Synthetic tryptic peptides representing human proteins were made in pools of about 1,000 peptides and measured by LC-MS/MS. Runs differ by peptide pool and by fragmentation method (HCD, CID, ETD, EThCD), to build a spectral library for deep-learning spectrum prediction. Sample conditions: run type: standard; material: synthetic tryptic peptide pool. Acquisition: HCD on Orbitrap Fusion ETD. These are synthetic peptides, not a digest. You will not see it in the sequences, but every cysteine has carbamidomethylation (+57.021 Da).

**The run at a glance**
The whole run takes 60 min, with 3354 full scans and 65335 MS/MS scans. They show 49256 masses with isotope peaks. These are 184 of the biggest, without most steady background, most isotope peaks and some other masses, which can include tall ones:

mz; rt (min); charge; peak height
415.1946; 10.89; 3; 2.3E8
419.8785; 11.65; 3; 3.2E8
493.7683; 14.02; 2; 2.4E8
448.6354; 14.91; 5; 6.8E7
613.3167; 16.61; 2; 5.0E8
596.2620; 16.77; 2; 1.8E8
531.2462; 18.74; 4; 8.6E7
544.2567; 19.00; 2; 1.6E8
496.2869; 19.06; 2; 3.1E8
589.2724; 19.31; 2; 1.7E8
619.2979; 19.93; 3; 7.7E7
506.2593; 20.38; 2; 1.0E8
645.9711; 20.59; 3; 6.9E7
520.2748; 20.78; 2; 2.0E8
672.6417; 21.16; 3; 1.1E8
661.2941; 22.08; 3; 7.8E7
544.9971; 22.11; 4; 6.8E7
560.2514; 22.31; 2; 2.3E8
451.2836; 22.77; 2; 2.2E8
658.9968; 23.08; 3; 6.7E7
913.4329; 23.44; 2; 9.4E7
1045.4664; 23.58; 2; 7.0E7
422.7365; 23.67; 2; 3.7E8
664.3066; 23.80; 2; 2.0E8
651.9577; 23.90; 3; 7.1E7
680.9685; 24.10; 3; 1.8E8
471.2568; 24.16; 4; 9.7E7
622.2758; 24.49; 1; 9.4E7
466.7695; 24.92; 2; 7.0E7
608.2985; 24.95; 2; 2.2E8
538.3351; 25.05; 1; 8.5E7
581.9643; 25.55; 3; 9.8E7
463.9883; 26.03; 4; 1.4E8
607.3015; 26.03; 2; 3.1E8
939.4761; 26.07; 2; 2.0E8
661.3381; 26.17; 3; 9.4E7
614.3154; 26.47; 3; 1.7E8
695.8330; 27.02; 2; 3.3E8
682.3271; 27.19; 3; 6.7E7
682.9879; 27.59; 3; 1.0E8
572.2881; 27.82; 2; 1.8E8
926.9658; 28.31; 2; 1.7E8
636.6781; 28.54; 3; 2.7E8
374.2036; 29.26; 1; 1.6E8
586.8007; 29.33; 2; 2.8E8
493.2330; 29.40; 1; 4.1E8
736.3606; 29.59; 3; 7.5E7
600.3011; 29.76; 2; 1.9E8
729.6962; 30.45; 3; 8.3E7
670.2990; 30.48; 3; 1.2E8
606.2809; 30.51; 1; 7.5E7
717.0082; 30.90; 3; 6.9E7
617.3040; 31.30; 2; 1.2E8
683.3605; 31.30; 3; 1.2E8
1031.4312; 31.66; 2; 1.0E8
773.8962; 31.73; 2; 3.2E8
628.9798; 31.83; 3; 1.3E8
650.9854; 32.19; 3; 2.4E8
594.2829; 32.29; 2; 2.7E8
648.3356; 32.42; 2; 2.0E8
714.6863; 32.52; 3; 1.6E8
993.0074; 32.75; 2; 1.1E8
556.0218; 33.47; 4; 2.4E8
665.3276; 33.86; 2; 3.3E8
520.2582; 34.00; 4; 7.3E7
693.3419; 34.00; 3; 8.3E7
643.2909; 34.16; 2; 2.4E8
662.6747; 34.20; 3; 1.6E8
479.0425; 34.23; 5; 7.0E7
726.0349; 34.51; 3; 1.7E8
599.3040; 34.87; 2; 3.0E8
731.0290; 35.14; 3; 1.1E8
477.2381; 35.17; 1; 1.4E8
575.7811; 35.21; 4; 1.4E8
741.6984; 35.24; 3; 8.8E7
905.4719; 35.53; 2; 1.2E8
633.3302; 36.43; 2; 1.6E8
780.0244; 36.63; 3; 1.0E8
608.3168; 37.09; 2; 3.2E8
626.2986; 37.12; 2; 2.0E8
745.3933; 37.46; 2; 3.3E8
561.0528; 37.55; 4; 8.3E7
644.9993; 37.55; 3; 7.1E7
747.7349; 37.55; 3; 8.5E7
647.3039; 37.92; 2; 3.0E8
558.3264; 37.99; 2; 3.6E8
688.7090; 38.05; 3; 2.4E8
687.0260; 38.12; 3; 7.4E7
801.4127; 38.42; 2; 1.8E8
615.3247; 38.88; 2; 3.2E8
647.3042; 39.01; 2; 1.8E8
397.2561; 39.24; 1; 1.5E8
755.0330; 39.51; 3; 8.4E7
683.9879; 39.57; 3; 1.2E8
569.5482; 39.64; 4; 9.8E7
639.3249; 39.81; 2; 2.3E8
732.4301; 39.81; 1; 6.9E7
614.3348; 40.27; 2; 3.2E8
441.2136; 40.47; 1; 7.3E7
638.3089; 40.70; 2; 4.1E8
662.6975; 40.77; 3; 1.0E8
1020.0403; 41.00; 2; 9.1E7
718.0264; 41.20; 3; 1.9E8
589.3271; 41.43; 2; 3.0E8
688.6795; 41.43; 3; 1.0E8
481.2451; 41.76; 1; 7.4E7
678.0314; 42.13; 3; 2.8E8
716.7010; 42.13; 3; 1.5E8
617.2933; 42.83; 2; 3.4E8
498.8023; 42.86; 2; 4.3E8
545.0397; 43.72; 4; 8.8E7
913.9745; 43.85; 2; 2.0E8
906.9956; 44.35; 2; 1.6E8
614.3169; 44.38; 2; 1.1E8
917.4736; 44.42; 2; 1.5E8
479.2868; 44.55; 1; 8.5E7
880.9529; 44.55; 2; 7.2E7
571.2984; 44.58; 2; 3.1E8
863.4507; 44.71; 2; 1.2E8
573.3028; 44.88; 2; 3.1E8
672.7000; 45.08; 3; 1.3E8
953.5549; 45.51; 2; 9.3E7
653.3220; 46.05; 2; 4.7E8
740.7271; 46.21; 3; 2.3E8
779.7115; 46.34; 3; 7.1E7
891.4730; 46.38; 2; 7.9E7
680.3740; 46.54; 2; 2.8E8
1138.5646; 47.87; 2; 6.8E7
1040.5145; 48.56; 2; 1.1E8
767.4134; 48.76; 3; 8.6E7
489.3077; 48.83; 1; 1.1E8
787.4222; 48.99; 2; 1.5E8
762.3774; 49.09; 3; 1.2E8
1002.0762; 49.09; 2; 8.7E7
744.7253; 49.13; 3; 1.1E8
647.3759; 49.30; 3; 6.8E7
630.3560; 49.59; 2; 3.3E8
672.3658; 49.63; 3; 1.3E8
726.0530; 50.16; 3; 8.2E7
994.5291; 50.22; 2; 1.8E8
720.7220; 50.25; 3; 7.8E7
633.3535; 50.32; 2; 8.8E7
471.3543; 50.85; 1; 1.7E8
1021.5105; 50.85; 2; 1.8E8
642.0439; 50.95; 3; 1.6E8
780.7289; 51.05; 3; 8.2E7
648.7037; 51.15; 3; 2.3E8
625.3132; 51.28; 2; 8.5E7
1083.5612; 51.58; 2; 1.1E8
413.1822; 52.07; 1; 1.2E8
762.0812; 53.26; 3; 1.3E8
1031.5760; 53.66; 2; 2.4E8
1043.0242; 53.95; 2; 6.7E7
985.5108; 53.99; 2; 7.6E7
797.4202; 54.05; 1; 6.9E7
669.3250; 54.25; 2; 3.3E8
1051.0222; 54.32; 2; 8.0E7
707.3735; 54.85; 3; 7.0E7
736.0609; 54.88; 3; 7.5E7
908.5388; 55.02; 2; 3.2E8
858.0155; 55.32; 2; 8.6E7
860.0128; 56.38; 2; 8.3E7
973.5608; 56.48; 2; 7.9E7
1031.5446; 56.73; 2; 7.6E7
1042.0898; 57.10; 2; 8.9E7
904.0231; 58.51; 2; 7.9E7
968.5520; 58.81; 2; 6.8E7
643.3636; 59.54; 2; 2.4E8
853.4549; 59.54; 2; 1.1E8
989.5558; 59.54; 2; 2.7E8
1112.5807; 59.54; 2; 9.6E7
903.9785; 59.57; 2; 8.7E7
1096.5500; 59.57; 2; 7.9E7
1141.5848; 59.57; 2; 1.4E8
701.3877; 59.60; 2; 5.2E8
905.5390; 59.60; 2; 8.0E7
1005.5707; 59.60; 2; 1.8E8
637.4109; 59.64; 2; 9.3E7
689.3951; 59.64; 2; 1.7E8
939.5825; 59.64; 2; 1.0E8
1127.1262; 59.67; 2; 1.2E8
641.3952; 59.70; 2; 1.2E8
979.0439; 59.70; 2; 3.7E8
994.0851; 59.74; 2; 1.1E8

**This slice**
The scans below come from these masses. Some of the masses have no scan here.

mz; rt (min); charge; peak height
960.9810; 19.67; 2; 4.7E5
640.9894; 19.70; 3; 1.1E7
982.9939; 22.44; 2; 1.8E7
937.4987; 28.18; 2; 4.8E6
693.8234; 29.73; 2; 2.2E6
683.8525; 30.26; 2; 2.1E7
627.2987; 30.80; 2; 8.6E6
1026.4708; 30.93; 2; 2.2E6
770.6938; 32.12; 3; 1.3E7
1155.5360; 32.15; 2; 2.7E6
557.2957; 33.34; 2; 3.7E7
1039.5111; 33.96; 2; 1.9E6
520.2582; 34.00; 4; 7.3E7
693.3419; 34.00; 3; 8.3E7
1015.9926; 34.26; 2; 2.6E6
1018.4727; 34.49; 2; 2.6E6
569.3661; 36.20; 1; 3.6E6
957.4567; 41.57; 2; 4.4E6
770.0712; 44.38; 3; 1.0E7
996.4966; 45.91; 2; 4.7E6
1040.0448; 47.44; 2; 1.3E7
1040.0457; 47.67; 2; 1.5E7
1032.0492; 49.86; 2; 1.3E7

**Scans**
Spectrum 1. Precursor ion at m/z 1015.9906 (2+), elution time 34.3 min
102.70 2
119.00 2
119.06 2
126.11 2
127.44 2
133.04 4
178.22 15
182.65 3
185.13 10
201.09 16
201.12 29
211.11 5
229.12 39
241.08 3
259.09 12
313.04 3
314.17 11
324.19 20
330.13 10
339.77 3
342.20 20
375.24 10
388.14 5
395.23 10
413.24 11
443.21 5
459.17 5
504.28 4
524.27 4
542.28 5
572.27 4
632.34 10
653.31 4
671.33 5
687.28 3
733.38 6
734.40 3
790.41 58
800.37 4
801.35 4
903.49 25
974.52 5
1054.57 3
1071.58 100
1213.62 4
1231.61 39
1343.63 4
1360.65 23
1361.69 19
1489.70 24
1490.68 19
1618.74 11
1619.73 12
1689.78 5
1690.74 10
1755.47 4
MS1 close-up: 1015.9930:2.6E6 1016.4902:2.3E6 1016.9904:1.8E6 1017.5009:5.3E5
First choice: EVLAEEECPALGTQERLS
Chance of being right: 99%
Close rivals: none
Ion assignments: 375.24 is y3; 504.28 is y4; 632.34 is y5; 733.38 is y6; 790.41 is y7; 903.49 is y8; 974.52 is y9; 1071.58 is y10; 1231.61 is y11; 1360.65 is y12; 1489.70 is y13; 1618.74 is y14; 1689.78 is y15; 229.12 is b2; 342.20 is b3; 413.24 is b4; 542.28 is b5; 671.33 is b6; 800.37 is b7; 1054.57 is y10-NH3; 1343.63 is y12-NH3; 801.35 is y14-NH3++; 211.11 is b2-H2O; 324.19 is b3-H2O; 395.23 is b4-H2O; 524.27 is b5-H2O; 653.31 is b6-H2O; 201.12 is a2; 185.13 is int. LA; 201.09 is int. AE; 241.08 is int. EE-H2O; 259.09 is int. EE; 314.17 is int. LAE; 330.13 is int. AEE; 388.14 is int. EEE; 443.21 is int. LAEE; 459.17 is int. AEEE; 133.04 is immonium C(cam); 734.40 is y6 M+1; 1490.68 is y13 M+1; 1619.73 is y14 M+1

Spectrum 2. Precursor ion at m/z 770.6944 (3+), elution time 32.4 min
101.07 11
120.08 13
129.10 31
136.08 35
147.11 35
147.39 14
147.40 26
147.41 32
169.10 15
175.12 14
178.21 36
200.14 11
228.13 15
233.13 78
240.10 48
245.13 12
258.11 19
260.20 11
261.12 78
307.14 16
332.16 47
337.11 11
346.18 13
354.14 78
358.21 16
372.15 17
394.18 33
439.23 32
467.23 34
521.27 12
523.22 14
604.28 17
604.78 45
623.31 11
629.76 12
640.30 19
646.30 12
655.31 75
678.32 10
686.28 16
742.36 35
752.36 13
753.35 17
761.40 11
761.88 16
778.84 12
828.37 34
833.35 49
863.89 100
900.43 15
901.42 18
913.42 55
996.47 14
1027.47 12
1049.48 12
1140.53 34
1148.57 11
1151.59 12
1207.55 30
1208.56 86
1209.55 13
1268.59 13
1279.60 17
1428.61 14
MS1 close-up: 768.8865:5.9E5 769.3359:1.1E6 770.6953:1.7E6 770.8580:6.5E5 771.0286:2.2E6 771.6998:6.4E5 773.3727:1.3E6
First choice: EQNLVAVQCQGHIFYESCK
Chance of being right: 99%
Close rivals: none
Ion assignments: 147.11 is y1; 307.14 is y2; 394.18 is y3; 523.22 is y4; 686.28 is y5; 833.35 is y6; 1140.53 is y9; 1268.59 is y10; 1428.61 is y11; 778.84 is y12++; 828.37 is y13++; 863.89 is y14++; 913.42 is y15++; 258.11 is b2; 372.15 is b3; 129.10 is y1-H2O; 240.10 is b2-H2O; 354.14 is b3-H2O; 467.23 is b4-H2O; 1209.55 is b11-H2O; 101.07 is immonium Q; 120.08 is immonium F; 136.08 is immonium Y

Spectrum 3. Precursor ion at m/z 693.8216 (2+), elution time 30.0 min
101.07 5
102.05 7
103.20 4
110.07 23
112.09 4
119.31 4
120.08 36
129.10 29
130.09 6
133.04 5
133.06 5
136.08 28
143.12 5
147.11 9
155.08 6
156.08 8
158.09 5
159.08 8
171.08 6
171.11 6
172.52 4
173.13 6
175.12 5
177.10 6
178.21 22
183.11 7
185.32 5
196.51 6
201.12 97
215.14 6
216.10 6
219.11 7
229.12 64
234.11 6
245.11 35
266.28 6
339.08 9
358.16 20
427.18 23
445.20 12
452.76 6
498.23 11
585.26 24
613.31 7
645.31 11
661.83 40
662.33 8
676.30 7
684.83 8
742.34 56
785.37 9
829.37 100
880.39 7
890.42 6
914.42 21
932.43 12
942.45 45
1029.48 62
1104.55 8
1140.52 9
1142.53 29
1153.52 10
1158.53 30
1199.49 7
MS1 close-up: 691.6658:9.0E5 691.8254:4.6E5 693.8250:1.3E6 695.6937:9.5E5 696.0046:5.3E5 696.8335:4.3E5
First choice: DLESLSPREDPE
Chance of being right: 99%
Close rivals: none
Ion assignments: 245.11 is y2; 829.37 is y7; 942.45 is y8; 1029.48 is y9; 1158.53 is y10; 229.12 is b2; 358.16 is b3; 445.20 is b4; 645.31 is b6; 1142.53 is b10; 1140.52 is y10-H2O; 427.18 is b4-H2O; 201.12 is a2; 498.23 is int. PRED; 102.05 is immonium E; 112.09 is immonium R-NH3

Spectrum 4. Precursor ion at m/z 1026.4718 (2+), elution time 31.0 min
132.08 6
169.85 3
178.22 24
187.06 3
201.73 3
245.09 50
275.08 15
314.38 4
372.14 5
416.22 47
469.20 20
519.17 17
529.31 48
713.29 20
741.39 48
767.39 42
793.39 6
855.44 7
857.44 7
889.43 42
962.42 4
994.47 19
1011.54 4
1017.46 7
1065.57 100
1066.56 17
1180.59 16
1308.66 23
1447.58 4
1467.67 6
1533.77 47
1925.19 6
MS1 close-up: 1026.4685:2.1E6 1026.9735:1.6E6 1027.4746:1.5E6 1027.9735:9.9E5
First choice: NCPM(ox)PQGADPLNPDLPSGR
Chance of being right: 99%
Close rivals: none
Ion assignments: 416.22 is y4; 529.31 is y5; 741.39 is y7; 855.44 is y8; 1065.57 is y10; 1180.59 is y11; 1308.66 is y13; 1533.77 is y15; 767.39 is y15++; 889.43 is y17++; 275.08 is b2; 519.17 is b4; 857.44 is y17-CH4SO++; 994.47 is precursor-CH4SO++; 1017.46 is precursor-H2O++; 245.09 is int. PM(ox); 469.20 is int. PQGAD; 1066.56 is y10 M+1

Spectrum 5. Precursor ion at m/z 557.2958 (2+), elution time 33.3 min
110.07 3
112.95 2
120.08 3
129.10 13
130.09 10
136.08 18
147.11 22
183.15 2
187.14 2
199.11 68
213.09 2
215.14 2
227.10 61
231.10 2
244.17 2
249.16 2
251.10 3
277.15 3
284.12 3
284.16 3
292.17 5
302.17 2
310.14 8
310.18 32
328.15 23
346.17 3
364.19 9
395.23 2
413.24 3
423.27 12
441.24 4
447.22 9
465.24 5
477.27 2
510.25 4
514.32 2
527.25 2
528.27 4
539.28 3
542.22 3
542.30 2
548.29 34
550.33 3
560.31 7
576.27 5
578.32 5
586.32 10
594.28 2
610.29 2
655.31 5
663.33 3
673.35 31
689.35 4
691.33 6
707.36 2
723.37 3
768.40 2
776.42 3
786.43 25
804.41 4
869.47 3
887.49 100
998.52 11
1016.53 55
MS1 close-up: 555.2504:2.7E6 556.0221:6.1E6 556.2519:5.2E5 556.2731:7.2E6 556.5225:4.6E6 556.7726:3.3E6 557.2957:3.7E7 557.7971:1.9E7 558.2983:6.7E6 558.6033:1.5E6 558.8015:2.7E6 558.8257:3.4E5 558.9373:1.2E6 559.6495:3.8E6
First choice: PETLSYLYK
Chance of being right: 99%
Close rivals: none
Ion assignments: 147.11 is y1; 310.18 is y2; 586.32 is y4; 673.35 is y5; 786.43 is y6; 887.49 is y7; 1016.53 is y8; 227.10 is b2; 328.15 is b3; 441.24 is b4; 528.27 is b5; 691.33 is b6; 804.41 is b7; 129.10 is y1-H2O; 130.09 is y1-NH3; 292.17 is y2-H2O; 869.47 is y7-H2O; 998.52 is y8-H2O; 310.14 is b3-H2O; 510.25 is b5-H2O; 199.11 is a2; 413.24 is a4; 663.33 is a6; 776.42 is a7; 548.29 is precursor-H2O++; 187.14 is int. TL-CO; 213.09 is int. ET-H2O; 215.14 is int. TL; 231.10 is int. ET; 249.16 is int. YL-CO; 251.10 is int. SY; 277.15 is int. YL; 284.16 is int. TLS-H2O; 302.17 is int. TLS; 346.17 is int. LSY-H2O; 364.19 is int. LSY; 465.24 is int. TLSY; 477.27 is int. LSYL; 527.25 is int. SYLY; 136.08 is immonium Y

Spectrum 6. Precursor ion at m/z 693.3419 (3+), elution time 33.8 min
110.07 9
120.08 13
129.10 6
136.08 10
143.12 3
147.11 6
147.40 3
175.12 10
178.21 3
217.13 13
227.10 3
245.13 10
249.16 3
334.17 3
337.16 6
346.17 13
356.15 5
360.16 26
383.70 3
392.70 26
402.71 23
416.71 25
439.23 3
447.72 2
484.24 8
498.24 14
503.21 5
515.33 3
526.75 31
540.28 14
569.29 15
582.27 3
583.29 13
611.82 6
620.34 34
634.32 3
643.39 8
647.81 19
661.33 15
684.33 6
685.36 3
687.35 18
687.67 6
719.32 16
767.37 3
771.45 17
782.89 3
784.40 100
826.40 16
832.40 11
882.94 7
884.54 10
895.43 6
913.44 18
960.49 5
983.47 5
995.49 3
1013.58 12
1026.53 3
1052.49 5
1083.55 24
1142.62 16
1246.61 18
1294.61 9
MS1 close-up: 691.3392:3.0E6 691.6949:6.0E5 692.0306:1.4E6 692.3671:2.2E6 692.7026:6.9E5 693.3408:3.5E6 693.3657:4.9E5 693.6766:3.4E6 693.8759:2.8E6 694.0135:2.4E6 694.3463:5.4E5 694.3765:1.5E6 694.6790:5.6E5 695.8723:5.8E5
First choice: GTSHQAHLYGLEPFTTYR
Chance of being right: 99%
Close rivals: none
Ion assignments: 175.12 is y1; 439.23 is y3; 540.28 is y4; 687.35 is y5; 784.40 is y6; 392.70 is y6++; 913.44 is y7; 1026.53 is y8; 1083.55 is y9; 1246.61 is y10; 582.27 is b6; 719.32 is b7; 360.16 is b7++; 832.40 is b8; 416.71 is b8++; 498.24 is b9++; 1052.49 is b10; 526.75 is b10++; 583.29 is b11++; 1294.61 is b12; 647.81 is b12++; 767.37 is y6-NH3; 383.70 is y6-H2O++; 895.43 is y7-H2O; 687.67 is precursor-NH3+++; 217.13 is int. PF-CO; 227.10 is int. EP; 245.13 is int. PF; 334.17 is int. LYG; 337.16 is int. HQA; 346.17 is int. PFT; 110.07 is immonium H; 120.08 is immonium F; 136.08 is immonium Y

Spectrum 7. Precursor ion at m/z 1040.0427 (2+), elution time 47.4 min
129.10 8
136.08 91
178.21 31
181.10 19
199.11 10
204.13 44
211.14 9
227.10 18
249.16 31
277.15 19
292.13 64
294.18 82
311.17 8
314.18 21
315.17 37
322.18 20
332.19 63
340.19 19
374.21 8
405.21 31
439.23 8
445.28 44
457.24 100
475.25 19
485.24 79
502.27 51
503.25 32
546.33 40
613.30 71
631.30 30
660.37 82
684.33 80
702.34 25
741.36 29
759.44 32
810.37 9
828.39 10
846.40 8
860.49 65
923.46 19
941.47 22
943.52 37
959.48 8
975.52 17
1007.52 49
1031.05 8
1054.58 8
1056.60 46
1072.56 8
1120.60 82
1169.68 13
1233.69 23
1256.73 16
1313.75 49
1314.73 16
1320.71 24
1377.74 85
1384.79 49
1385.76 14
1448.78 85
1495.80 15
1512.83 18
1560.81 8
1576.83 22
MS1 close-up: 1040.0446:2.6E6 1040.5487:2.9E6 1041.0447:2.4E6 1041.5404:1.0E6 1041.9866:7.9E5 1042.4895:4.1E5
First choice: EPLYQAGSILM(ox)TVNTLQGK
Chance of being right: 99%
Close rivals: none
Ion assignments: 204.13 is y2; 332.19 is y3; 445.28 is y4; 546.33 is y5; 660.37 is y6; 759.44 is y7; 860.49 is y8; 1007.52 is y9; 1120.60 is y10; 1233.69 is y11; 1320.71 is y12; 1377.74 is y13; 1448.78 is y14; 1576.83 is y15; 975.52 is y18++; 227.10 is b2; 340.19 is b3; 503.25 is b4; 631.30 is b5; 702.34 is b6; 846.40 is b8; 959.48 is b9; 1072.56 is b10; 129.10 is y1-H2O; 314.18 is y3-H2O; 315.17 is y3-NH3; 943.52 is y9-CH4SO; 1056.60 is y10-CH4SO; 1169.68 is y11-CH4SO; 1256.73 is y12-CH4SO; 1313.75 is y13-CH4SO; 1384.79 is y14-CH4SO; 1512.83 is y15-CH4SO; 322.18 is b3-H2O; 485.24 is b4-H2O; 613.30 is b5-H2O; 684.33 is b6-H2O; 741.36 is b7-H2O; 828.39 is b8-H2O; 941.47 is b9-H2O; 199.11 is a2; 475.25 is a4; 211.14 is int. PL; 249.16 is int. LY-CO; 277.15 is int. LY; 292.13 is int. YQ; 374.21 is int. PLY; 405.21 is int. LYQ; 457.24 is int. NTLQ; 502.27 is int. PLYQ; 136.08 is immonium Y

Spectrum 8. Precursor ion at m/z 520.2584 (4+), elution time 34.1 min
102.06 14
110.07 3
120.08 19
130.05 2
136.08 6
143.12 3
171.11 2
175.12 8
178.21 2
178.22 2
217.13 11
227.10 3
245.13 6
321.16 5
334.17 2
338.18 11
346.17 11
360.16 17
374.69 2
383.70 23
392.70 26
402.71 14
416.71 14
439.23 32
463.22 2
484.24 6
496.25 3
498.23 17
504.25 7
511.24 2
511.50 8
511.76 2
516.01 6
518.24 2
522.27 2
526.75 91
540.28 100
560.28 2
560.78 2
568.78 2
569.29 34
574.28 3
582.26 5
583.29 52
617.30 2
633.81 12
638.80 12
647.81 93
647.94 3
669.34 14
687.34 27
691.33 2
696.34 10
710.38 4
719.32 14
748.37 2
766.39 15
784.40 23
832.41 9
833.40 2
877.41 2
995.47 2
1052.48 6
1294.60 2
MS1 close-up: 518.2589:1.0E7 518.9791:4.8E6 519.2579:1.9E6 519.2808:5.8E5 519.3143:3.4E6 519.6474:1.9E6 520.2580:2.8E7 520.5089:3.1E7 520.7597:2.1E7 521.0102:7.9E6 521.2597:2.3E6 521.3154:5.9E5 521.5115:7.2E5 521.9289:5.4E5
The same neutral mass as scan 6, in a different charge state and at about the same time. Recurring here: scan 6's b11++, b12++, y1, y3, y4, y5, y6 and y6++.
First choice: GTSHQAHLYGLEPFTTYR
Chance of being right: 99%
Close rivals: none
Ion assignments: 175.12 is y1; 338.18 is y2; 439.23 is y3; 540.28 is y4; 687.34 is y5; 784.40 is y6; 392.70 is y6++; 582.26 is b6; 719.32 is b7; 360.16 is b7++; 832.41 is b8; 416.71 is b8++; 995.47 is b9; 498.23 is b9++; 1052.48 is b10; 526.75 is b10++; 583.29 is b11++; 647.81 is b12++; 696.34 is b13++; 321.16 is y2-NH3; 522.27 is y4-H2O; 669.34 is y5-H2O; 766.39 is y6-H2O; 383.70 is y6-H2O++; 574.28 is b11-H2O++; 638.80 is b12-H2O++; 691.33 is a7; 516.01 is precursor-NH3++++; 143.12 is int. GL-CO; 171.11 is int. GL; 217.13 is int. PF-CO; 227.10 is int. EP; 245.13 is int. PF; 334.17 is int. LYG; 346.17 is int. PFT; 463.22 is int. YGLE; 102.06 is immonium E; 110.07 is immonium H; 120.08 is immonium F; 136.08 is immonium Y; 833.40 is b8 M+1

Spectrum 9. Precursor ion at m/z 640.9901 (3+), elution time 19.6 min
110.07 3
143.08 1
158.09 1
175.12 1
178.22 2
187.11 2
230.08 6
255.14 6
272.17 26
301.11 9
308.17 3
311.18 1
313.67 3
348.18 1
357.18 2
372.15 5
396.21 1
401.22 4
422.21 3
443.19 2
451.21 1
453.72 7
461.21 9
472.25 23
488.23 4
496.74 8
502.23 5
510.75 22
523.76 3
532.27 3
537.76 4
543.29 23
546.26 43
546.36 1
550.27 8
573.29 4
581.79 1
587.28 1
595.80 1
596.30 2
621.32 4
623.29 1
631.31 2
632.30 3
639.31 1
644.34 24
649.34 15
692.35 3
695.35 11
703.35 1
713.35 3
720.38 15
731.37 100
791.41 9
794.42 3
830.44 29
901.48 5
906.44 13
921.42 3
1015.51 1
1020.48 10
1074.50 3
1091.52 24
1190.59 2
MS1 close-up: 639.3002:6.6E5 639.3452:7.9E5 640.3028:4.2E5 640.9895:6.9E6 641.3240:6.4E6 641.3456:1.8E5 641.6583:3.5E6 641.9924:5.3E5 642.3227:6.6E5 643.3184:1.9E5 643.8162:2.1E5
First choice: VAHNQVAADNAVSTAAEPR
Chance of being right: 99%
Close rivals: none
Ion assignments: 175.12 is y1; 272.17 is y2; 401.22 is y3; 472.25 is y4; 543.29 is y5; 644.34 is y6; 731.37 is y7; 830.44 is y8; 901.48 is y9; 308.17 is b3; 422.21 is b4; 550.27 is b5; 649.34 is b6; 720.38 is b7; 791.41 is b8; 396.21 is b8++; 906.44 is b9; 453.72 is b9++; 1020.48 is b10; 510.75 is b10++; 1091.52 is b11; 546.26 is b11++; 1190.59 is b12; 595.80 is b12++; 639.31 is b13++; 158.09 is y1-NH3; 255.14 is y2-NH3; 313.67 is y6-H2O++; 713.35 is y7-H2O; 357.18 is y7-H2O++; 532.27 is b5-H2O; 703.35 is b7-NH3; 502.23 is b10-NH3++; 1074.50 is b11-NH3; 537.76 is b11-NH3++; 587.28 is b12-NH3++; 143.08 is int. AA; 187.11 is int. VS; 230.08 is int. DN; 301.11 is int. ADN; 372.15 is int. AADN; 451.21 is int. AHNQ; 110.07 is immonium H

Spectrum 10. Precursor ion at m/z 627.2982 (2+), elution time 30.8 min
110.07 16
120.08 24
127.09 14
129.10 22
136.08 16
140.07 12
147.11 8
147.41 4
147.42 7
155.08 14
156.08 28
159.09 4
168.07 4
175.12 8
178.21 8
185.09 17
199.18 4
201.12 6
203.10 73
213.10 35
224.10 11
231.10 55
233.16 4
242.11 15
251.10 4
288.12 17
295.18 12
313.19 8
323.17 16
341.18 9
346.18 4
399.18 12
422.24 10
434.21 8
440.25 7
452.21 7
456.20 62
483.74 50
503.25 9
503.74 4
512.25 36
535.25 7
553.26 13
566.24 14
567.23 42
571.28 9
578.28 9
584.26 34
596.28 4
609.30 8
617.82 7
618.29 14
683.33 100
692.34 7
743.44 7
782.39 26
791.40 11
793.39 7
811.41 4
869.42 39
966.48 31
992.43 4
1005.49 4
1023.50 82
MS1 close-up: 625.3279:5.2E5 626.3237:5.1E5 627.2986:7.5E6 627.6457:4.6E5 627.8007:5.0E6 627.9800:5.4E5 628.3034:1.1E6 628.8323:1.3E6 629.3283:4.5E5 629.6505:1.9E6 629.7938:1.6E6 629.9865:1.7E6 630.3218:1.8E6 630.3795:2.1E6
First choice: TEGPSVVQGWGH
Chance of being right: 99%
Close rivals: none
Ion assignments: 156.08 is y1; 213.10 is y2; 399.18 is y3; 456.20 is y4; 584.26 is y5; 683.33 is y6; 782.39 is y7; 869.42 is y8; 966.48 is y9; 483.74 is y9++; 1023.50 is y10; 512.25 is y10++; 231.10 is b2; 288.12 is b3; 571.28 is b6; 567.23 is y5-NH3; 1005.49 is y10-H2O; 503.25 is y10-H2O++; 503.74 is y10-NH3++; 553.26 is b6-H2O; 203.10 is a2; 618.29 is precursor-H2O++; 127.09 is int. GP-CO; 155.08 is int. GP; 185.09 is int. PS; 224.10 is int. GPS-H2O; 242.11 is int. GPS; 341.18 is int. GPSV; 110.07 is immonium H; 159.09 is immonium W

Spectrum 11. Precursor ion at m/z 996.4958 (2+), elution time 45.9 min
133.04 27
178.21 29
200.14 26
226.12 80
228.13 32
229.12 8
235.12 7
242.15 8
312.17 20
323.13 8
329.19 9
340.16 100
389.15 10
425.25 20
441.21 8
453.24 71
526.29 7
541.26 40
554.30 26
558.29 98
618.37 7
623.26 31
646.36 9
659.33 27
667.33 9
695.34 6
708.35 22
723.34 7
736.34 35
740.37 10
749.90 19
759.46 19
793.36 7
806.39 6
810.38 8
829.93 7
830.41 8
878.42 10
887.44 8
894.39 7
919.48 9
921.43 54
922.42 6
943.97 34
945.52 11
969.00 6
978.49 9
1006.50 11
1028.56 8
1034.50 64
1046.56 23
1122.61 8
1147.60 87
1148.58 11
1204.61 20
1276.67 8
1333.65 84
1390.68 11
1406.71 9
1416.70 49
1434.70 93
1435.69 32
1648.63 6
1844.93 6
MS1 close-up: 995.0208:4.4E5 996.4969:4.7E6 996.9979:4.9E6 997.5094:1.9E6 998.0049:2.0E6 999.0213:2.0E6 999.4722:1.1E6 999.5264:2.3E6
First choice: DLCPHLGQILGETPQNLS
Chance of being right: 99%
Close rivals: none
Ion assignments: 558.29 is y5; 659.33 is y6; 229.12 is b2; 389.15 is b3; 623.26 is b5; 736.34 is b6; 793.36 is b7; 921.43 is b8; 1034.50 is b9; 1147.60 is b10; 1204.61 is b11; 1333.65 is b12; 667.33 is b12++; 1434.70 is b13; 830.41 is b15++; 887.44 is b16++; 943.97 is b17++; 541.26 is y5-NH3; 1416.70 is b13-H2O; 878.42 is b16-H2O++; 708.35 is a6; 1006.50 is a9; 1406.71 is a13; 200.14 is int. NL-CO; 226.12 is int. PQ; 228.13 is int. NL; 235.12 is int. PH; 242.15 is int. QI; 340.16 is int. PQN; 441.21 is int. TPQN; 453.24 is int. PQNL; 646.36 is int. PHLGQI; 133.04 is immonium C(cam); 922.42 is b8 M+1; 1148.58 is b10 M+1; 1435.69 is b13 M+1

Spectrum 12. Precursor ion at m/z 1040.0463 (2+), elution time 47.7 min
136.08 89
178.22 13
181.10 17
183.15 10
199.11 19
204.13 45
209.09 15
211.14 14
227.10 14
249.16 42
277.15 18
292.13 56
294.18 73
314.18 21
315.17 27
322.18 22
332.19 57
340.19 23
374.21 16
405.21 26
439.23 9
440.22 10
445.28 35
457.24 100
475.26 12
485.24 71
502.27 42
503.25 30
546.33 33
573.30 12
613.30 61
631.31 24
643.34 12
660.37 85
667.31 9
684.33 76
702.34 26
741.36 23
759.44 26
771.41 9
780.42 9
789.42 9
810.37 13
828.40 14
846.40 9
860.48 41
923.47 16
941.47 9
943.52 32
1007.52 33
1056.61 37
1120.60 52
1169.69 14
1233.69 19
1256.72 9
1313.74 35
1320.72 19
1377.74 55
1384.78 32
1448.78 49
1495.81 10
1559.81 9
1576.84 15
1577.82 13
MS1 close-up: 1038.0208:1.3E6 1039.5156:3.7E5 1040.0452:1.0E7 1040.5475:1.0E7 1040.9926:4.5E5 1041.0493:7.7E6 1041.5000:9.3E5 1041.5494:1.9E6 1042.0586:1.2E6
The same precursor as scan 7 and at about the same time. Recurring here: scan 7's y8, y9, y10, y11, y12, y13, y14 and y15.
First choice: EPLYQAGSILM(ox)TVNTLQGK
Chance of being right: 99%
Close rivals: none
Ion assignments: 204.13 is y2; 332.19 is y3; 445.28 is y4; 546.33 is y5; 660.37 is y6; 759.44 is y7; 860.48 is y8; 1007.52 is y9; 1120.60 is y10; 1233.69 is y11; 1320.72 is y12; 1377.74 is y13; 1448.78 is y14; 1576.84 is y15; 227.10 is b2; 340.19 is b3; 503.25 is b4; 631.31 is b5; 702.34 is b6; 846.40 is b8; 314.18 is y3-H2O; 315.17 is y3-NH3; 643.34 is y6-NH3; 943.52 is y9-CH4SO; 1056.61 is y10-CH4SO; 1169.69 is y11-CH4SO; 1256.72 is y12-CH4SO; 1313.74 is y13-CH4SO; 1384.78 is y14-CH4SO; 1559.81 is y15-NH3; 780.42 is y15-NH3++; 209.09 is b2-H2O; 322.18 is b3-H2O; 485.24 is b4-H2O; 613.30 is b5-H2O; 684.33 is b6-H2O; 741.36 is b7-H2O; 828.40 is b8-H2O; 941.47 is b9-H2O; 199.11 is a2; 475.26 is a4; 183.15 is int. PL-CO; 211.14 is int. PL; 249.16 is int. LY-CO; 277.15 is int. LY; 292.13 is int. YQ; 374.21 is int. PLY; 405.21 is int. LYQ; 457.24 is int. NTLQ; 502.27 is int. PLYQ; 573.30 is int. PLYQA; 136.08 is immonium Y; 1577.82 is y15 M+1

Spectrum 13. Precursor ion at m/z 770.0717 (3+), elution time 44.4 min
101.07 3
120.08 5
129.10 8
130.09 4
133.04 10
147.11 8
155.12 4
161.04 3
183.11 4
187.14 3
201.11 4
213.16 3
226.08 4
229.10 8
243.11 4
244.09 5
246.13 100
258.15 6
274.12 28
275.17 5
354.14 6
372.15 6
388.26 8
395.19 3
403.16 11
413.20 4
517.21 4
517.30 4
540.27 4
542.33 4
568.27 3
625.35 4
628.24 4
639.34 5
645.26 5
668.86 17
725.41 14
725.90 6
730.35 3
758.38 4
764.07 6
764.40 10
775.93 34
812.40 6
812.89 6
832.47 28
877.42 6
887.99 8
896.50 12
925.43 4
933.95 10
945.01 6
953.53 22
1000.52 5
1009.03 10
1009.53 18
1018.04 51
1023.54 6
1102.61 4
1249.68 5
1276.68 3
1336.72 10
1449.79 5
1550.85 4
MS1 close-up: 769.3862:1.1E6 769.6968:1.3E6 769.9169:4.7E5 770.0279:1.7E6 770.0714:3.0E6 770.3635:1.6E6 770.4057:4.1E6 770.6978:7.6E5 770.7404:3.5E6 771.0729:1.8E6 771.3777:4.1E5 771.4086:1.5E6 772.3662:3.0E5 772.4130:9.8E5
First choice: CIENQLTLSFQSRLTELQK
Chance of being right: 99%
Close rivals: none
Ion assignments: 147.11 is y1; 275.17 is y2; 388.26 is y3; 517.30 is y4; 1102.61 is y9; 1249.68 is y10; 625.35 is y10++; 1336.72 is y11; 668.86 is y11++; 725.41 is y12++; 1550.85 is y13; 775.93 is y13++; 832.47 is y14++; 896.50 is y15++; 953.53 is y16++; 1018.04 is y17++; 274.12 is b2; 403.16 is b3; 517.21 is b4; 645.26 is b5; 129.10 is y1-H2O; 130.09 is y1-NH3; 258.15 is y2-NH3; 887.99 is y15-NH3++; 945.01 is y16-NH3++; 1009.53 is y17-NH3++; 628.24 is b5-NH3; 133.04 is a1; 246.13 is a2; 764.07 is precursor-H2O+++; 764.40 is precursor-NH3+++; 226.08 is int. EN-H2O; 243.11 is int. NQ; 244.09 is int. EN; 354.14 is int. ENQ-H2O; 372.15 is int. ENQ; 101.07 is immonium Q; 120.08 is immonium F

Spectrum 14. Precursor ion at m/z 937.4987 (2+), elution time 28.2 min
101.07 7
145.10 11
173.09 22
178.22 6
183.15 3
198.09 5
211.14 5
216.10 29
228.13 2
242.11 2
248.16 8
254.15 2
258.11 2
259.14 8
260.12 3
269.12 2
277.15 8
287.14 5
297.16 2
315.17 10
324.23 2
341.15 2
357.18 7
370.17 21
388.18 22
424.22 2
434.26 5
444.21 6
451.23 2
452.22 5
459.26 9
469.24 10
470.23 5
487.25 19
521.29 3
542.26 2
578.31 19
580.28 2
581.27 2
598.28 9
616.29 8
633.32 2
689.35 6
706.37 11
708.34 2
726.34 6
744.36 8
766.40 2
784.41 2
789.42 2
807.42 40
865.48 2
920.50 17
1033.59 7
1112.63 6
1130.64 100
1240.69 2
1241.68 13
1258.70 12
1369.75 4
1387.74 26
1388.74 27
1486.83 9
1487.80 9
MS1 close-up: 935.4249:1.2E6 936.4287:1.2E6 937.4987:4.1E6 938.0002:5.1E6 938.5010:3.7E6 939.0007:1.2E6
First choice: TASQVEQPIITQGSSVTK
Chance of being right: 99%
Close rivals: none
Ion assignments: 248.16 is y2; 434.26 is y4; 521.29 is y5; 578.31 is y6; 706.37 is y7; 807.42 is y8; 920.50 is y9; 1033.59 is y10; 1130.64 is y11; 1258.70 is y12; 1387.74 is y13; 173.09 is b2; 260.12 is b3; 388.18 is b4; 487.25 is b5; 616.29 is b6; 744.36 is b7; 689.35 is y7-NH3; 789.42 is y8-H2O; 1112.63 is y11-H2O; 1240.69 is y12-H2O; 1241.68 is y12-NH3; 1369.75 is y13-H2O; 242.11 is b3-H2O; 370.17 is b4-H2O; 469.24 is b5-H2O; 470.23 is b5-NH3; 598.28 is b6-H2O; 726.34 is b7-H2O; 145.10 is a2; 459.26 is a5; 183.15 is int. PI-CO; 198.09 is int. SQ-H2O; 211.14 is int. PI; 216.10 is int. SQ; 228.13 is int. QV; 258.11 is int. EQ; 269.12 is int. ASQ-H2O; 287.14 is int. ASQ; 297.16 is int. SQV-H2O; 315.17 is int. SQV; 324.23 is int. PII; 357.18 is int. QVE; 444.21 is int. SQVE; 101.07 is immonium Q; 1388.74 is y13 M+1

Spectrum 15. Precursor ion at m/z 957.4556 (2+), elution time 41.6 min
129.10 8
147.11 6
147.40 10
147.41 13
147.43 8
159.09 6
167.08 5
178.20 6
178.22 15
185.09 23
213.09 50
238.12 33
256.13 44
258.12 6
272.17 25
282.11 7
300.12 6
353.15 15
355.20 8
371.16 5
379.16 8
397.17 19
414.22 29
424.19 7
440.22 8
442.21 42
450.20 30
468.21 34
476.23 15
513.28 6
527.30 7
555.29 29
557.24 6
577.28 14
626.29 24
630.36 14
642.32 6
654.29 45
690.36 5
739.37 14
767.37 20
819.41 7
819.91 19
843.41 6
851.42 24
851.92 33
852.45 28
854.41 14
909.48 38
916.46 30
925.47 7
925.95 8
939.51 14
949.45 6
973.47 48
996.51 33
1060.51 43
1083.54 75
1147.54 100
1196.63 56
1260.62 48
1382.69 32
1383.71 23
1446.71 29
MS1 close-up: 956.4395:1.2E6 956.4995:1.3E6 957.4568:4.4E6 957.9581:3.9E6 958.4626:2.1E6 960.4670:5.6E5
First choice: PDPSAWLSSGPELTGM(ox)PR
Chance of being right: 99%
Close rivals: none
Ion assignments: 272.17 is y2; 476.23 is y4; 577.28 is y5; 690.36 is y6; 819.41 is y7; 916.46 is y8; 973.47 is y9; 1060.51 is y10; 1147.54 is y11; 1260.62 is y12; 1446.71 is y13; 851.42 is y16++; 213.09 is b2; 397.17 is b4; 468.21 is b5; 654.29 is b6; 767.37 is b7; 854.41 is b8; 513.28 is y5-CH4SO; 852.45 is y8-CH4SO; 909.48 is y9-CH4SO; 996.51 is y10-CH4SO; 1083.54 is y11-CH4SO; 1196.63 is y12-CH4SO; 379.16 is b4-H2O; 450.20 is b5-H2O; 185.09 is a2; 440.22 is a5; 626.29 is a6; 739.37 is a7; 238.12 is int. PSA-H2O; 256.13 is int. PSA; 258.12 is int. AW; 282.11 is int. DPS-H2O; 300.12 is int. DPS; 371.16 is int. DPSA; 442.21 is int. PSAW; 555.29 is int. PSAWL; 642.32 is int. PSAWLS; 159.09 is immonium W; 851.92 is y16++ M+1

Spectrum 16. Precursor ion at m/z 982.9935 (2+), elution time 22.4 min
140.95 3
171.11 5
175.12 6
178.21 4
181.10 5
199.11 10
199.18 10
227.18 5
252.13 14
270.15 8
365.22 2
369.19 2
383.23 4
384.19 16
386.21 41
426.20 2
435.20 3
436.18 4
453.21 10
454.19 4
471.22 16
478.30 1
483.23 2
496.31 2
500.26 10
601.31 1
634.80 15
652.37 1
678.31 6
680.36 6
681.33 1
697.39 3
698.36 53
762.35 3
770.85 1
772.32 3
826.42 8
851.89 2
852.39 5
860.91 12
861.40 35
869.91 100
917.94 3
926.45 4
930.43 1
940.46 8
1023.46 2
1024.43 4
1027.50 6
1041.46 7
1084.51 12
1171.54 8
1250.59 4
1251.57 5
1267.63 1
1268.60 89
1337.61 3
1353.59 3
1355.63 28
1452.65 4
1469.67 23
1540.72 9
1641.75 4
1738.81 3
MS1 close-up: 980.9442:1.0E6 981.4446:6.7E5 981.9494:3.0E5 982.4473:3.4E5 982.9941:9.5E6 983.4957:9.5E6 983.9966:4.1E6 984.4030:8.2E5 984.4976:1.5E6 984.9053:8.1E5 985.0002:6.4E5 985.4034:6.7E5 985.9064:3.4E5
First choice: LLPTANSPSGSNQPTNPNR
Chance of being right: 99%
Close rivals: none
Ion assignments: 175.12 is y1; 386.21 is y3; 500.26 is y4; 601.31 is y5; 698.36 is y6; 826.42 is y7; 940.46 is y8; 1027.50 is y9; 1084.51 is y10; 1171.54 is y11; 1268.60 is y12; 634.80 is y12++; 1355.63 is y13; 678.31 is y13++; 1469.67 is y14; 1540.72 is y15; 770.85 is y15++; 1641.75 is y16; 1738.81 is y17; 869.91 is y17++; 926.45 is y18++; 227.18 is b2; 496.31 is b5; 697.39 is b7; 1267.63 is b13; 369.19 is y3-NH3; 483.23 is y4-NH3; 681.33 is y6-NH3; 1251.57 is y12-NH3; 1337.61 is y13-H2O; 1452.65 is y14-NH3; 762.35 is y15-NH3++; 860.91 is y17-H2O++; 861.40 is y17-NH3++; 917.94 is y18-NH3++; 478.30 is b5-H2O; 680.36 is b7-NH3; 1250.59 is b13-NH3; 199.18 is a2; 171.11 is int. PT-CO; 181.10 is int. PT-H2O; 199.11 is int. PT; 252.13 is int. PTA-H2O; 270.15 is int. PTA; 383.23 is int. LPTA; 384.19 is int. PTAN; 471.22 is int. PTANS

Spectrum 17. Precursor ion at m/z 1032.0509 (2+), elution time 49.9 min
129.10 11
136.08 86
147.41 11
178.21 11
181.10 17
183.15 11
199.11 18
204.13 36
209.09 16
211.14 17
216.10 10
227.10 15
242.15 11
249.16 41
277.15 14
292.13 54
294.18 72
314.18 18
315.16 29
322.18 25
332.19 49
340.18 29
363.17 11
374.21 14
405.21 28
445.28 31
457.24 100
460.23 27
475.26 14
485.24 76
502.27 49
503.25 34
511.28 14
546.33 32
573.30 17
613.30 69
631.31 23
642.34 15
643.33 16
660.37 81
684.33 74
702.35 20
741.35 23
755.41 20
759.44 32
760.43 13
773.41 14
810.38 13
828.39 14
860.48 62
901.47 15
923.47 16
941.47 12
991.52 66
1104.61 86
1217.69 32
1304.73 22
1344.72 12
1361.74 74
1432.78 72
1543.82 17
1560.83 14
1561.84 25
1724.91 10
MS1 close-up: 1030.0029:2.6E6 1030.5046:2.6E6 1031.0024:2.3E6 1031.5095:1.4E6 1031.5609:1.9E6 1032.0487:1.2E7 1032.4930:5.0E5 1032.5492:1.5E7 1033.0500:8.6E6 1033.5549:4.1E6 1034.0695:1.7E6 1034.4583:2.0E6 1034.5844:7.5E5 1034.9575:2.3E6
Relative to scan 7, the neutral mass is about 15.98 Da lighter. Recurring here: scan 7's b6, y2, y3, y4, y5, y6, y7 and y8. Moved by the same mass: that scan's y9 to 991.52, y10 to 1104.61, y11 to 1217.69, y12 to 1304.73, y13 to 1361.74.
First choice: EPLYQAGSILMTVNTLQGK
Chance of being right: 99%
Close rivals: none
Ion assignments: 204.13 is y2; 332.19 is y3; 445.28 is y4; 546.33 is y5; 660.37 is y6; 759.44 is y7; 860.48 is y8; 991.52 is y9; 1104.61 is y10; 1217.69 is y11; 1304.73 is y12; 1361.74 is y13; 1432.78 is y14; 1560.83 is y15; 227.10 is b2; 340.18 is b3; 503.25 is b4; 631.31 is b5; 702.35 is b6; 129.10 is y1-H2O; 314.18 is y3-H2O; 315.16 is y3-NH3; 643.33 is y6-NH3; 1344.72 is y13-NH3; 1543.82 is y15-NH3; 209.09 is b2-H2O; 322.18 is b3-H2O; 485.24 is b4-H2O; 613.30 is b5-H2O; 684.33 is b6-H2O; 741.35 is b7-H2O; 828.39 is b8-H2O; 941.47 is b9-H2O; 199.11 is a2; 475.26 is a4; 183.15 is int. PL-CO; 211.14 is int. PL; 216.10 is int. NT; 242.15 is int. LQ; 249.16 is int. LY-CO; 277.15 is int. LY; 292.13 is int. YQ; 363.17 is int. YQA; 374.21 is int. PLY; 405.21 is int. LYQ; 457.24 is int. NTLQ; 502.27 is int. PLYQ; 573.30 is int. PLYQA; 136.08 is immonium Y; 1561.84 is y15 M+1

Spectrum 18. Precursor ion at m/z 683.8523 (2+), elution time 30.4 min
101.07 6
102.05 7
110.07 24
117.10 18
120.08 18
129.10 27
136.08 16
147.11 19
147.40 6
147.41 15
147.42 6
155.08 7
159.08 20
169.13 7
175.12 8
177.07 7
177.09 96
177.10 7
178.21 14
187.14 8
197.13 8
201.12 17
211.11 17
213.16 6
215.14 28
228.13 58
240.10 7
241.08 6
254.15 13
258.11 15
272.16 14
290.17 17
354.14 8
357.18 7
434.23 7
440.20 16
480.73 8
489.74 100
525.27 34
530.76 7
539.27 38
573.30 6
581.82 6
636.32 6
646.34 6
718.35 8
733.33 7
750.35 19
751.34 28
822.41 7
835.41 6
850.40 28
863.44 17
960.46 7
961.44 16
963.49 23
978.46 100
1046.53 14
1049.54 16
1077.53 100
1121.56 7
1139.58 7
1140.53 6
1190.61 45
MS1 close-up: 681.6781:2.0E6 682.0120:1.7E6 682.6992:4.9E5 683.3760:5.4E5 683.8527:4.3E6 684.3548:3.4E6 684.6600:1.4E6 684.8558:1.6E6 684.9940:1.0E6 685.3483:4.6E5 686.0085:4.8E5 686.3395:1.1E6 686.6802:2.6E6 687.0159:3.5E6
First choice: VQEQQHLDVLTG
Chance of being right: 99%
Close rivals: none
Ion assignments: 177.09 is y2; 290.17 is y3; 1139.58 is y10; 228.13 is b2; 357.18 is b3; 750.35 is b6; 863.44 is b7; 978.46 is b8; 489.74 is b8++; 1077.53 is b9; 539.27 is b9++; 1190.61 is b10; 646.34 is b11++; 159.08 is y2-H2O; 272.16 is y3-H2O; 1121.56 is y10-H2O; 211.11 is b2-NH3; 733.33 is b6-NH3; 960.46 is b8-H2O; 961.44 is b8-NH3; 480.73 is b8-H2O++; 530.76 is b9-NH3++; 1049.54 is a9; 187.14 is int. LT-CO; 197.13 is int. LT-H2O; 213.16 is int. VL; 215.14 is int. LT; 240.10 is int. QE-H2O; 258.11 is int. QE; 101.07 is immonium Q; 102.05 is immonium E; 110.07 is immonium H

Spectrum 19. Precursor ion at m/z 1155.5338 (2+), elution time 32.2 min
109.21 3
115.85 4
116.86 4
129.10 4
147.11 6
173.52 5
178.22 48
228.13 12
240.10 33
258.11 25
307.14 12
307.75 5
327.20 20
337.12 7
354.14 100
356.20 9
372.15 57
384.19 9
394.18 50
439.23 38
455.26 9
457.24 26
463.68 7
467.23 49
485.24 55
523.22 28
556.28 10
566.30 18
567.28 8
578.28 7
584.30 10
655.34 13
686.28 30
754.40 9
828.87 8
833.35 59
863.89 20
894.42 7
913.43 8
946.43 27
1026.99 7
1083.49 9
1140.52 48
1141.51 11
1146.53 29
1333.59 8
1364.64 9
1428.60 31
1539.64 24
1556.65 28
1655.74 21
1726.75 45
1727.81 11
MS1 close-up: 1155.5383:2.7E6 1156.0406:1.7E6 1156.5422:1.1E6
Same neutral mass as scan 2, in a different charge state and at about the same time. Shared peaks include that scan's y3, y4, y5, y6, y9, y11, y14++ and y15++.
First choice: EQNLVAVQCQGHIFYESCK
Chance of being right: 99%
Close rivals: none
Ion assignments: 147.11 is y1; 307.14 is y2; 394.18 is y3; 523.22 is y4; 686.28 is y5; 833.35 is y6; 946.43 is y7; 1083.49 is y8; 1140.52 is y9; 1428.60 is y11; 1556.65 is y12; 1655.74 is y13; 1726.75 is y14; 863.89 is y14++; 913.43 is y15++; 1026.99 is y17++; 258.11 is b2; 372.15 is b3; 485.24 is b4; 584.30 is b5; 655.34 is b6; 754.40 is b7; 1364.64 is b12; 894.42 is b15++; 129.10 is y1-H2O; 1539.64 is y12-NH3; 240.10 is b2-H2O; 354.14 is b3-H2O; 467.23 is b4-H2O; 566.30 is b5-H2O; 567.28 is b5-NH3; 457.24 is a4; 1146.53 is precursor-H2O++; 228.13 is int. NL; 327.20 is int. NLV; 356.20 is int. QNL; 455.26 is int. QNLV; 1141.51 is y9 M+1

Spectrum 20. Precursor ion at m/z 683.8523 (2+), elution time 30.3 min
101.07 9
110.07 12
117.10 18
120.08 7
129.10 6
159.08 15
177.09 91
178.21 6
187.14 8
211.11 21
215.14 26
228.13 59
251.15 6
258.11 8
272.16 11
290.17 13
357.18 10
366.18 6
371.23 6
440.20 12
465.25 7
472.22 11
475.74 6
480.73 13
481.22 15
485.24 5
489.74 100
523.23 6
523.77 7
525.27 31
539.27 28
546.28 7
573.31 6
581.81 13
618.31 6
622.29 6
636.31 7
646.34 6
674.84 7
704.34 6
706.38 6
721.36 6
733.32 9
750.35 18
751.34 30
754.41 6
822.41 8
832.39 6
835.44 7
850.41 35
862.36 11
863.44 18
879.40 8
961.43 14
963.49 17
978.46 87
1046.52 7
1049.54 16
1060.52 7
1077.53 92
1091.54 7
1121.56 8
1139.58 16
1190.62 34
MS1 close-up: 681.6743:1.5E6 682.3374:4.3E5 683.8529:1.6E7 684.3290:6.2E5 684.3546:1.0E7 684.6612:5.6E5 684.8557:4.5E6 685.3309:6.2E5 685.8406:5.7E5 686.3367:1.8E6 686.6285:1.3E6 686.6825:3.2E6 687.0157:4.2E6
Same precursor as scan 18 and at about the same time. The peaks in common include scan 18's b8++, b9, b9++, b10, b11++, y2, y3 and y10.
First choice: VQEQQHLDVLTG
Chance of being right: 99%
Close rivals: none
Ion assignments: 177.09 is y2; 290.17 is y3; 754.41 is y7; 1139.58 is y10; 228.13 is b2; 357.18 is b3; 485.24 is b4; 750.35 is b6; 863.44 is b7; 978.46 is b8; 489.74 is b8++; 1077.53 is b9; 539.27 is b9++; 1190.62 is b10; 646.34 is b11++; 159.08 is y2-H2O; 272.16 is y3-H2O; 371.23 is y4-H2O; 1121.56 is y10-H2O; 211.11 is b2-NH3; 733.32 is b6-NH3; 961.43 is b8-NH3; 480.73 is b8-H2O++; 481.22 is b8-NH3++; 835.44 is a7; 1049.54 is a9; 674.84 is precursor-H2O++; 187.14 is int. LT-CO; 215.14 is int. LT; 251.15 is int. HL; 258.11 is int. QE; 366.18 is int. HLD; 465.25 is int. HLDV; 523.23 is int. EQQH; 101.07 is immonium Q; 110.07 is immonium H

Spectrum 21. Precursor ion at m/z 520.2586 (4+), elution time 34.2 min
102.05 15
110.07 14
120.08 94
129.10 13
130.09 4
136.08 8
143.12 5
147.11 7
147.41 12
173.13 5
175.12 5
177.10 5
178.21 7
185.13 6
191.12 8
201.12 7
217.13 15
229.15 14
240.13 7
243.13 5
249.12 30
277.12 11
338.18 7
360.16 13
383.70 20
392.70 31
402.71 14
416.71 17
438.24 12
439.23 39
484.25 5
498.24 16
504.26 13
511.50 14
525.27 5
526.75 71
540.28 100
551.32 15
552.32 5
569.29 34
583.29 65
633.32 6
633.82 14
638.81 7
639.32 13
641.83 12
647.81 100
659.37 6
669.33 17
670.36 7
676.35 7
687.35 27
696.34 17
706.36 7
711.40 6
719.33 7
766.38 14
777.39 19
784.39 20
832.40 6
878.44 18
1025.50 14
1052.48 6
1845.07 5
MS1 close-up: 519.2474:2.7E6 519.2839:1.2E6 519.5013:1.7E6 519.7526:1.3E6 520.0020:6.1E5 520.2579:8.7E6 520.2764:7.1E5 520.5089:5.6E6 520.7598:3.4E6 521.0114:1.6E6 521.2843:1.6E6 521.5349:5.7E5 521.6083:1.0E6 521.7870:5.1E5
Same precursor as scan 8 and at about the same time. Recurring here: scan 8's b13++, y1, y2, y3, y4, y5, y6 and y6++.
First choice: GTSHQAHLYGLEPFTTYR
Chance of being right: 99%
Close rivals: none
Ion assignments: 175.12 is y1; 338.18 is y2; 439.23 is y3; 540.28 is y4; 687.35 is y5; 784.39 is y6; 392.70 is y6++; 719.33 is b7; 360.16 is b7++; 832.40 is b8; 416.71 is b8++; 498.24 is b9++; 1052.48 is b10; 526.75 is b10++; 583.29 is b11++; 647.81 is b12++; 696.34 is b13++; 669.33 is y5-H2O; 766.38 is y6-H2O; 383.70 is y6-H2O++; 638.81 is b12-H2O++; 243.13 is int. LE; 249.12 is int. FT; 102.05 is immonium E; 110.07 is immonium H; 120.08 is immonium F; 136.08 is immonium Y

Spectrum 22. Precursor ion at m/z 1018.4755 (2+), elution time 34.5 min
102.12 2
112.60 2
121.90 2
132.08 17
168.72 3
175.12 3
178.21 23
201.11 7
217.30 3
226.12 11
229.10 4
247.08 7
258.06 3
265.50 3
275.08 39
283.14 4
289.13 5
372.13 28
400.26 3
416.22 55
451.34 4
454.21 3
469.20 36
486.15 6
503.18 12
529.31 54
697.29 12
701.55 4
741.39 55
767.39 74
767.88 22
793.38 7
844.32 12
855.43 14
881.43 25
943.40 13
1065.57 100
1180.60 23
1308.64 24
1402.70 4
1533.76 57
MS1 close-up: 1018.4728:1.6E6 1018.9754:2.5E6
Compared with scan 4, the neutral mass is about 15.99 Da lighter. Shared peaks include scan 4's y5, y7, y8, y10, y11, y13, y15 and y15++. Moved by the same mass, divided by the ion's charge: scan 4's b4 to 503.18, y17++ to 881.43.
First choice: NCPMPQGADPLNPDLPSGR
Chance of being right: 99%
Close rivals: none
Ion assignments: 175.12 is y1; 416.22 is y4; 529.31 is y5; 741.39 is y7; 855.43 is y8; 1065.57 is y10; 1180.60 is y11; 1308.64 is y13; 1533.76 is y15; 767.39 is y15++; 881.43 is y17++; 275.08 is b2; 372.13 is b3; 503.18 is b4; 258.06 is b2-NH3; 486.15 is b4-NH3; 247.08 is a2; 201.11 is int. PM-CO; 226.12 is int. PQ; 229.10 is int. PM; 283.14 is int. PQG; 454.21 is int. PMPQ; 469.20 is int. PQGAD; 767.88 is y15++ M+1

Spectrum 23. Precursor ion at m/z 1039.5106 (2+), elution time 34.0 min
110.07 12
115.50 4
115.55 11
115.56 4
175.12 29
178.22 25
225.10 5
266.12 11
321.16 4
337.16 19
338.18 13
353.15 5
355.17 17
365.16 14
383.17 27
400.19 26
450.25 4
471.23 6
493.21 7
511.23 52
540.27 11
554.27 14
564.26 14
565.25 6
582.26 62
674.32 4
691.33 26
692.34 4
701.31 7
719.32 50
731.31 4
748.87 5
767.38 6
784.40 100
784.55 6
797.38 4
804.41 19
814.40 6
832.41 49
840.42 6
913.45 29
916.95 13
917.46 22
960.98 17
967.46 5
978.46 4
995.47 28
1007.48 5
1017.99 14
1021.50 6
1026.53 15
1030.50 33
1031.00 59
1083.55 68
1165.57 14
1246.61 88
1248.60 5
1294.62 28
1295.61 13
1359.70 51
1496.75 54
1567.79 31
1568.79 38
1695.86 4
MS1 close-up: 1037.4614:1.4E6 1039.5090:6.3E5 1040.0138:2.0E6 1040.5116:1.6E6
The same neutral mass as scan 21, at another charge and at about the same time. The peaks in common include that scan's b7, b8, y1, y2, y4 and y6.
First choice: GTSHQAHLYGLEPFTTYR
Chance of being right: 99%
Close rivals: none
Ion assignments: 175.12 is y1; 338.18 is y2; 540.27 is y4; 784.40 is y6; 913.45 is y7; 1026.53 is y8; 1083.55 is y9; 1246.61 is y10; 1359.70 is y11; 1496.75 is y12; 748.87 is y12++; 1567.79 is y13; 1695.86 is y14; 916.95 is y15++; 383.17 is b4; 511.23 is b5; 582.26 is b6; 719.32 is b7; 832.41 is b8; 995.47 is b9; 1165.57 is b11; 1294.62 is b12; 321.16 is y2-NH3; 767.38 is y6-NH3; 365.16 is b4-H2O; 493.21 is b5-H2O; 564.26 is b6-H2O; 701.31 is b7-H2O; 814.40 is b8-H2O; 978.46 is b9-NH3; 355.17 is a4; 554.27 is a6; 691.33 is a7; 804.41 is a8; 1030.50 is precursor-H2O++; 1031.00 is precursor-NH3++; 225.10 is int. SH; 266.12 is int. HQ; 337.16 is int. HQA; 353.15 is int. SHQ; 450.25 is int. QAHL; 471.23 is int. HLYG; 110.07 is immonium H; 692.34 is a7 M+1; 917.46 is y15++ M+1; 1295.61 is b12 M+1; 1568.79 is y13 M+1

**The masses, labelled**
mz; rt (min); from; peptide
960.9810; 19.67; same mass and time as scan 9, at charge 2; VAHNQVAADNAVSTAAEPR
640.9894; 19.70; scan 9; VAHNQVAADNAVSTAAEPR
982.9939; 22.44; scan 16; LLPTANSPSGSNQPTNPNR
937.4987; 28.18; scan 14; TASQVEQPIITQGSSVTK
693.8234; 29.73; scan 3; DLESLSPREDPE
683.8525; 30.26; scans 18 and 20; VQEQQHLDVLTG
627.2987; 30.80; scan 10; TEGPSVVQGWGH
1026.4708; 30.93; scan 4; NCPM(ox)PQGADPLNPDLPSGR
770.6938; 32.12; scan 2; EQNLVAVQCQGHIFYESCK
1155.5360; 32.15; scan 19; EQNLVAVQCQGHIFYESCK
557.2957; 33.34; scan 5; PETLSYLYK
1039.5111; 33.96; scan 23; GTSHQAHLYGLEPFTTYR
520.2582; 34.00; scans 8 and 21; GTSHQAHLYGLEPFTTYR
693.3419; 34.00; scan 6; GTSHQAHLYGLEPFTTYR
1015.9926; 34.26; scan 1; EVLAEEECPALGTQERLS
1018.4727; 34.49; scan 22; NCPMPQGADPLNPDLPSGR
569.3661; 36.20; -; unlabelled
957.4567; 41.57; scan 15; PDPSAWLSSGPELTGM(ox)PR
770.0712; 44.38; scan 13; CIENQLTLSFQSRLTELQK
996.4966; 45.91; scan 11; DLCPHLGQILGETPQNLS
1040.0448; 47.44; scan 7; EPLYQAGSILM(ox)TVNTLQGK
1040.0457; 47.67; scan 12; EPLYQAGSILM(ox)TVNTLQGK
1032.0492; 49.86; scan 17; EPLYQAGSILMTVNTLQGK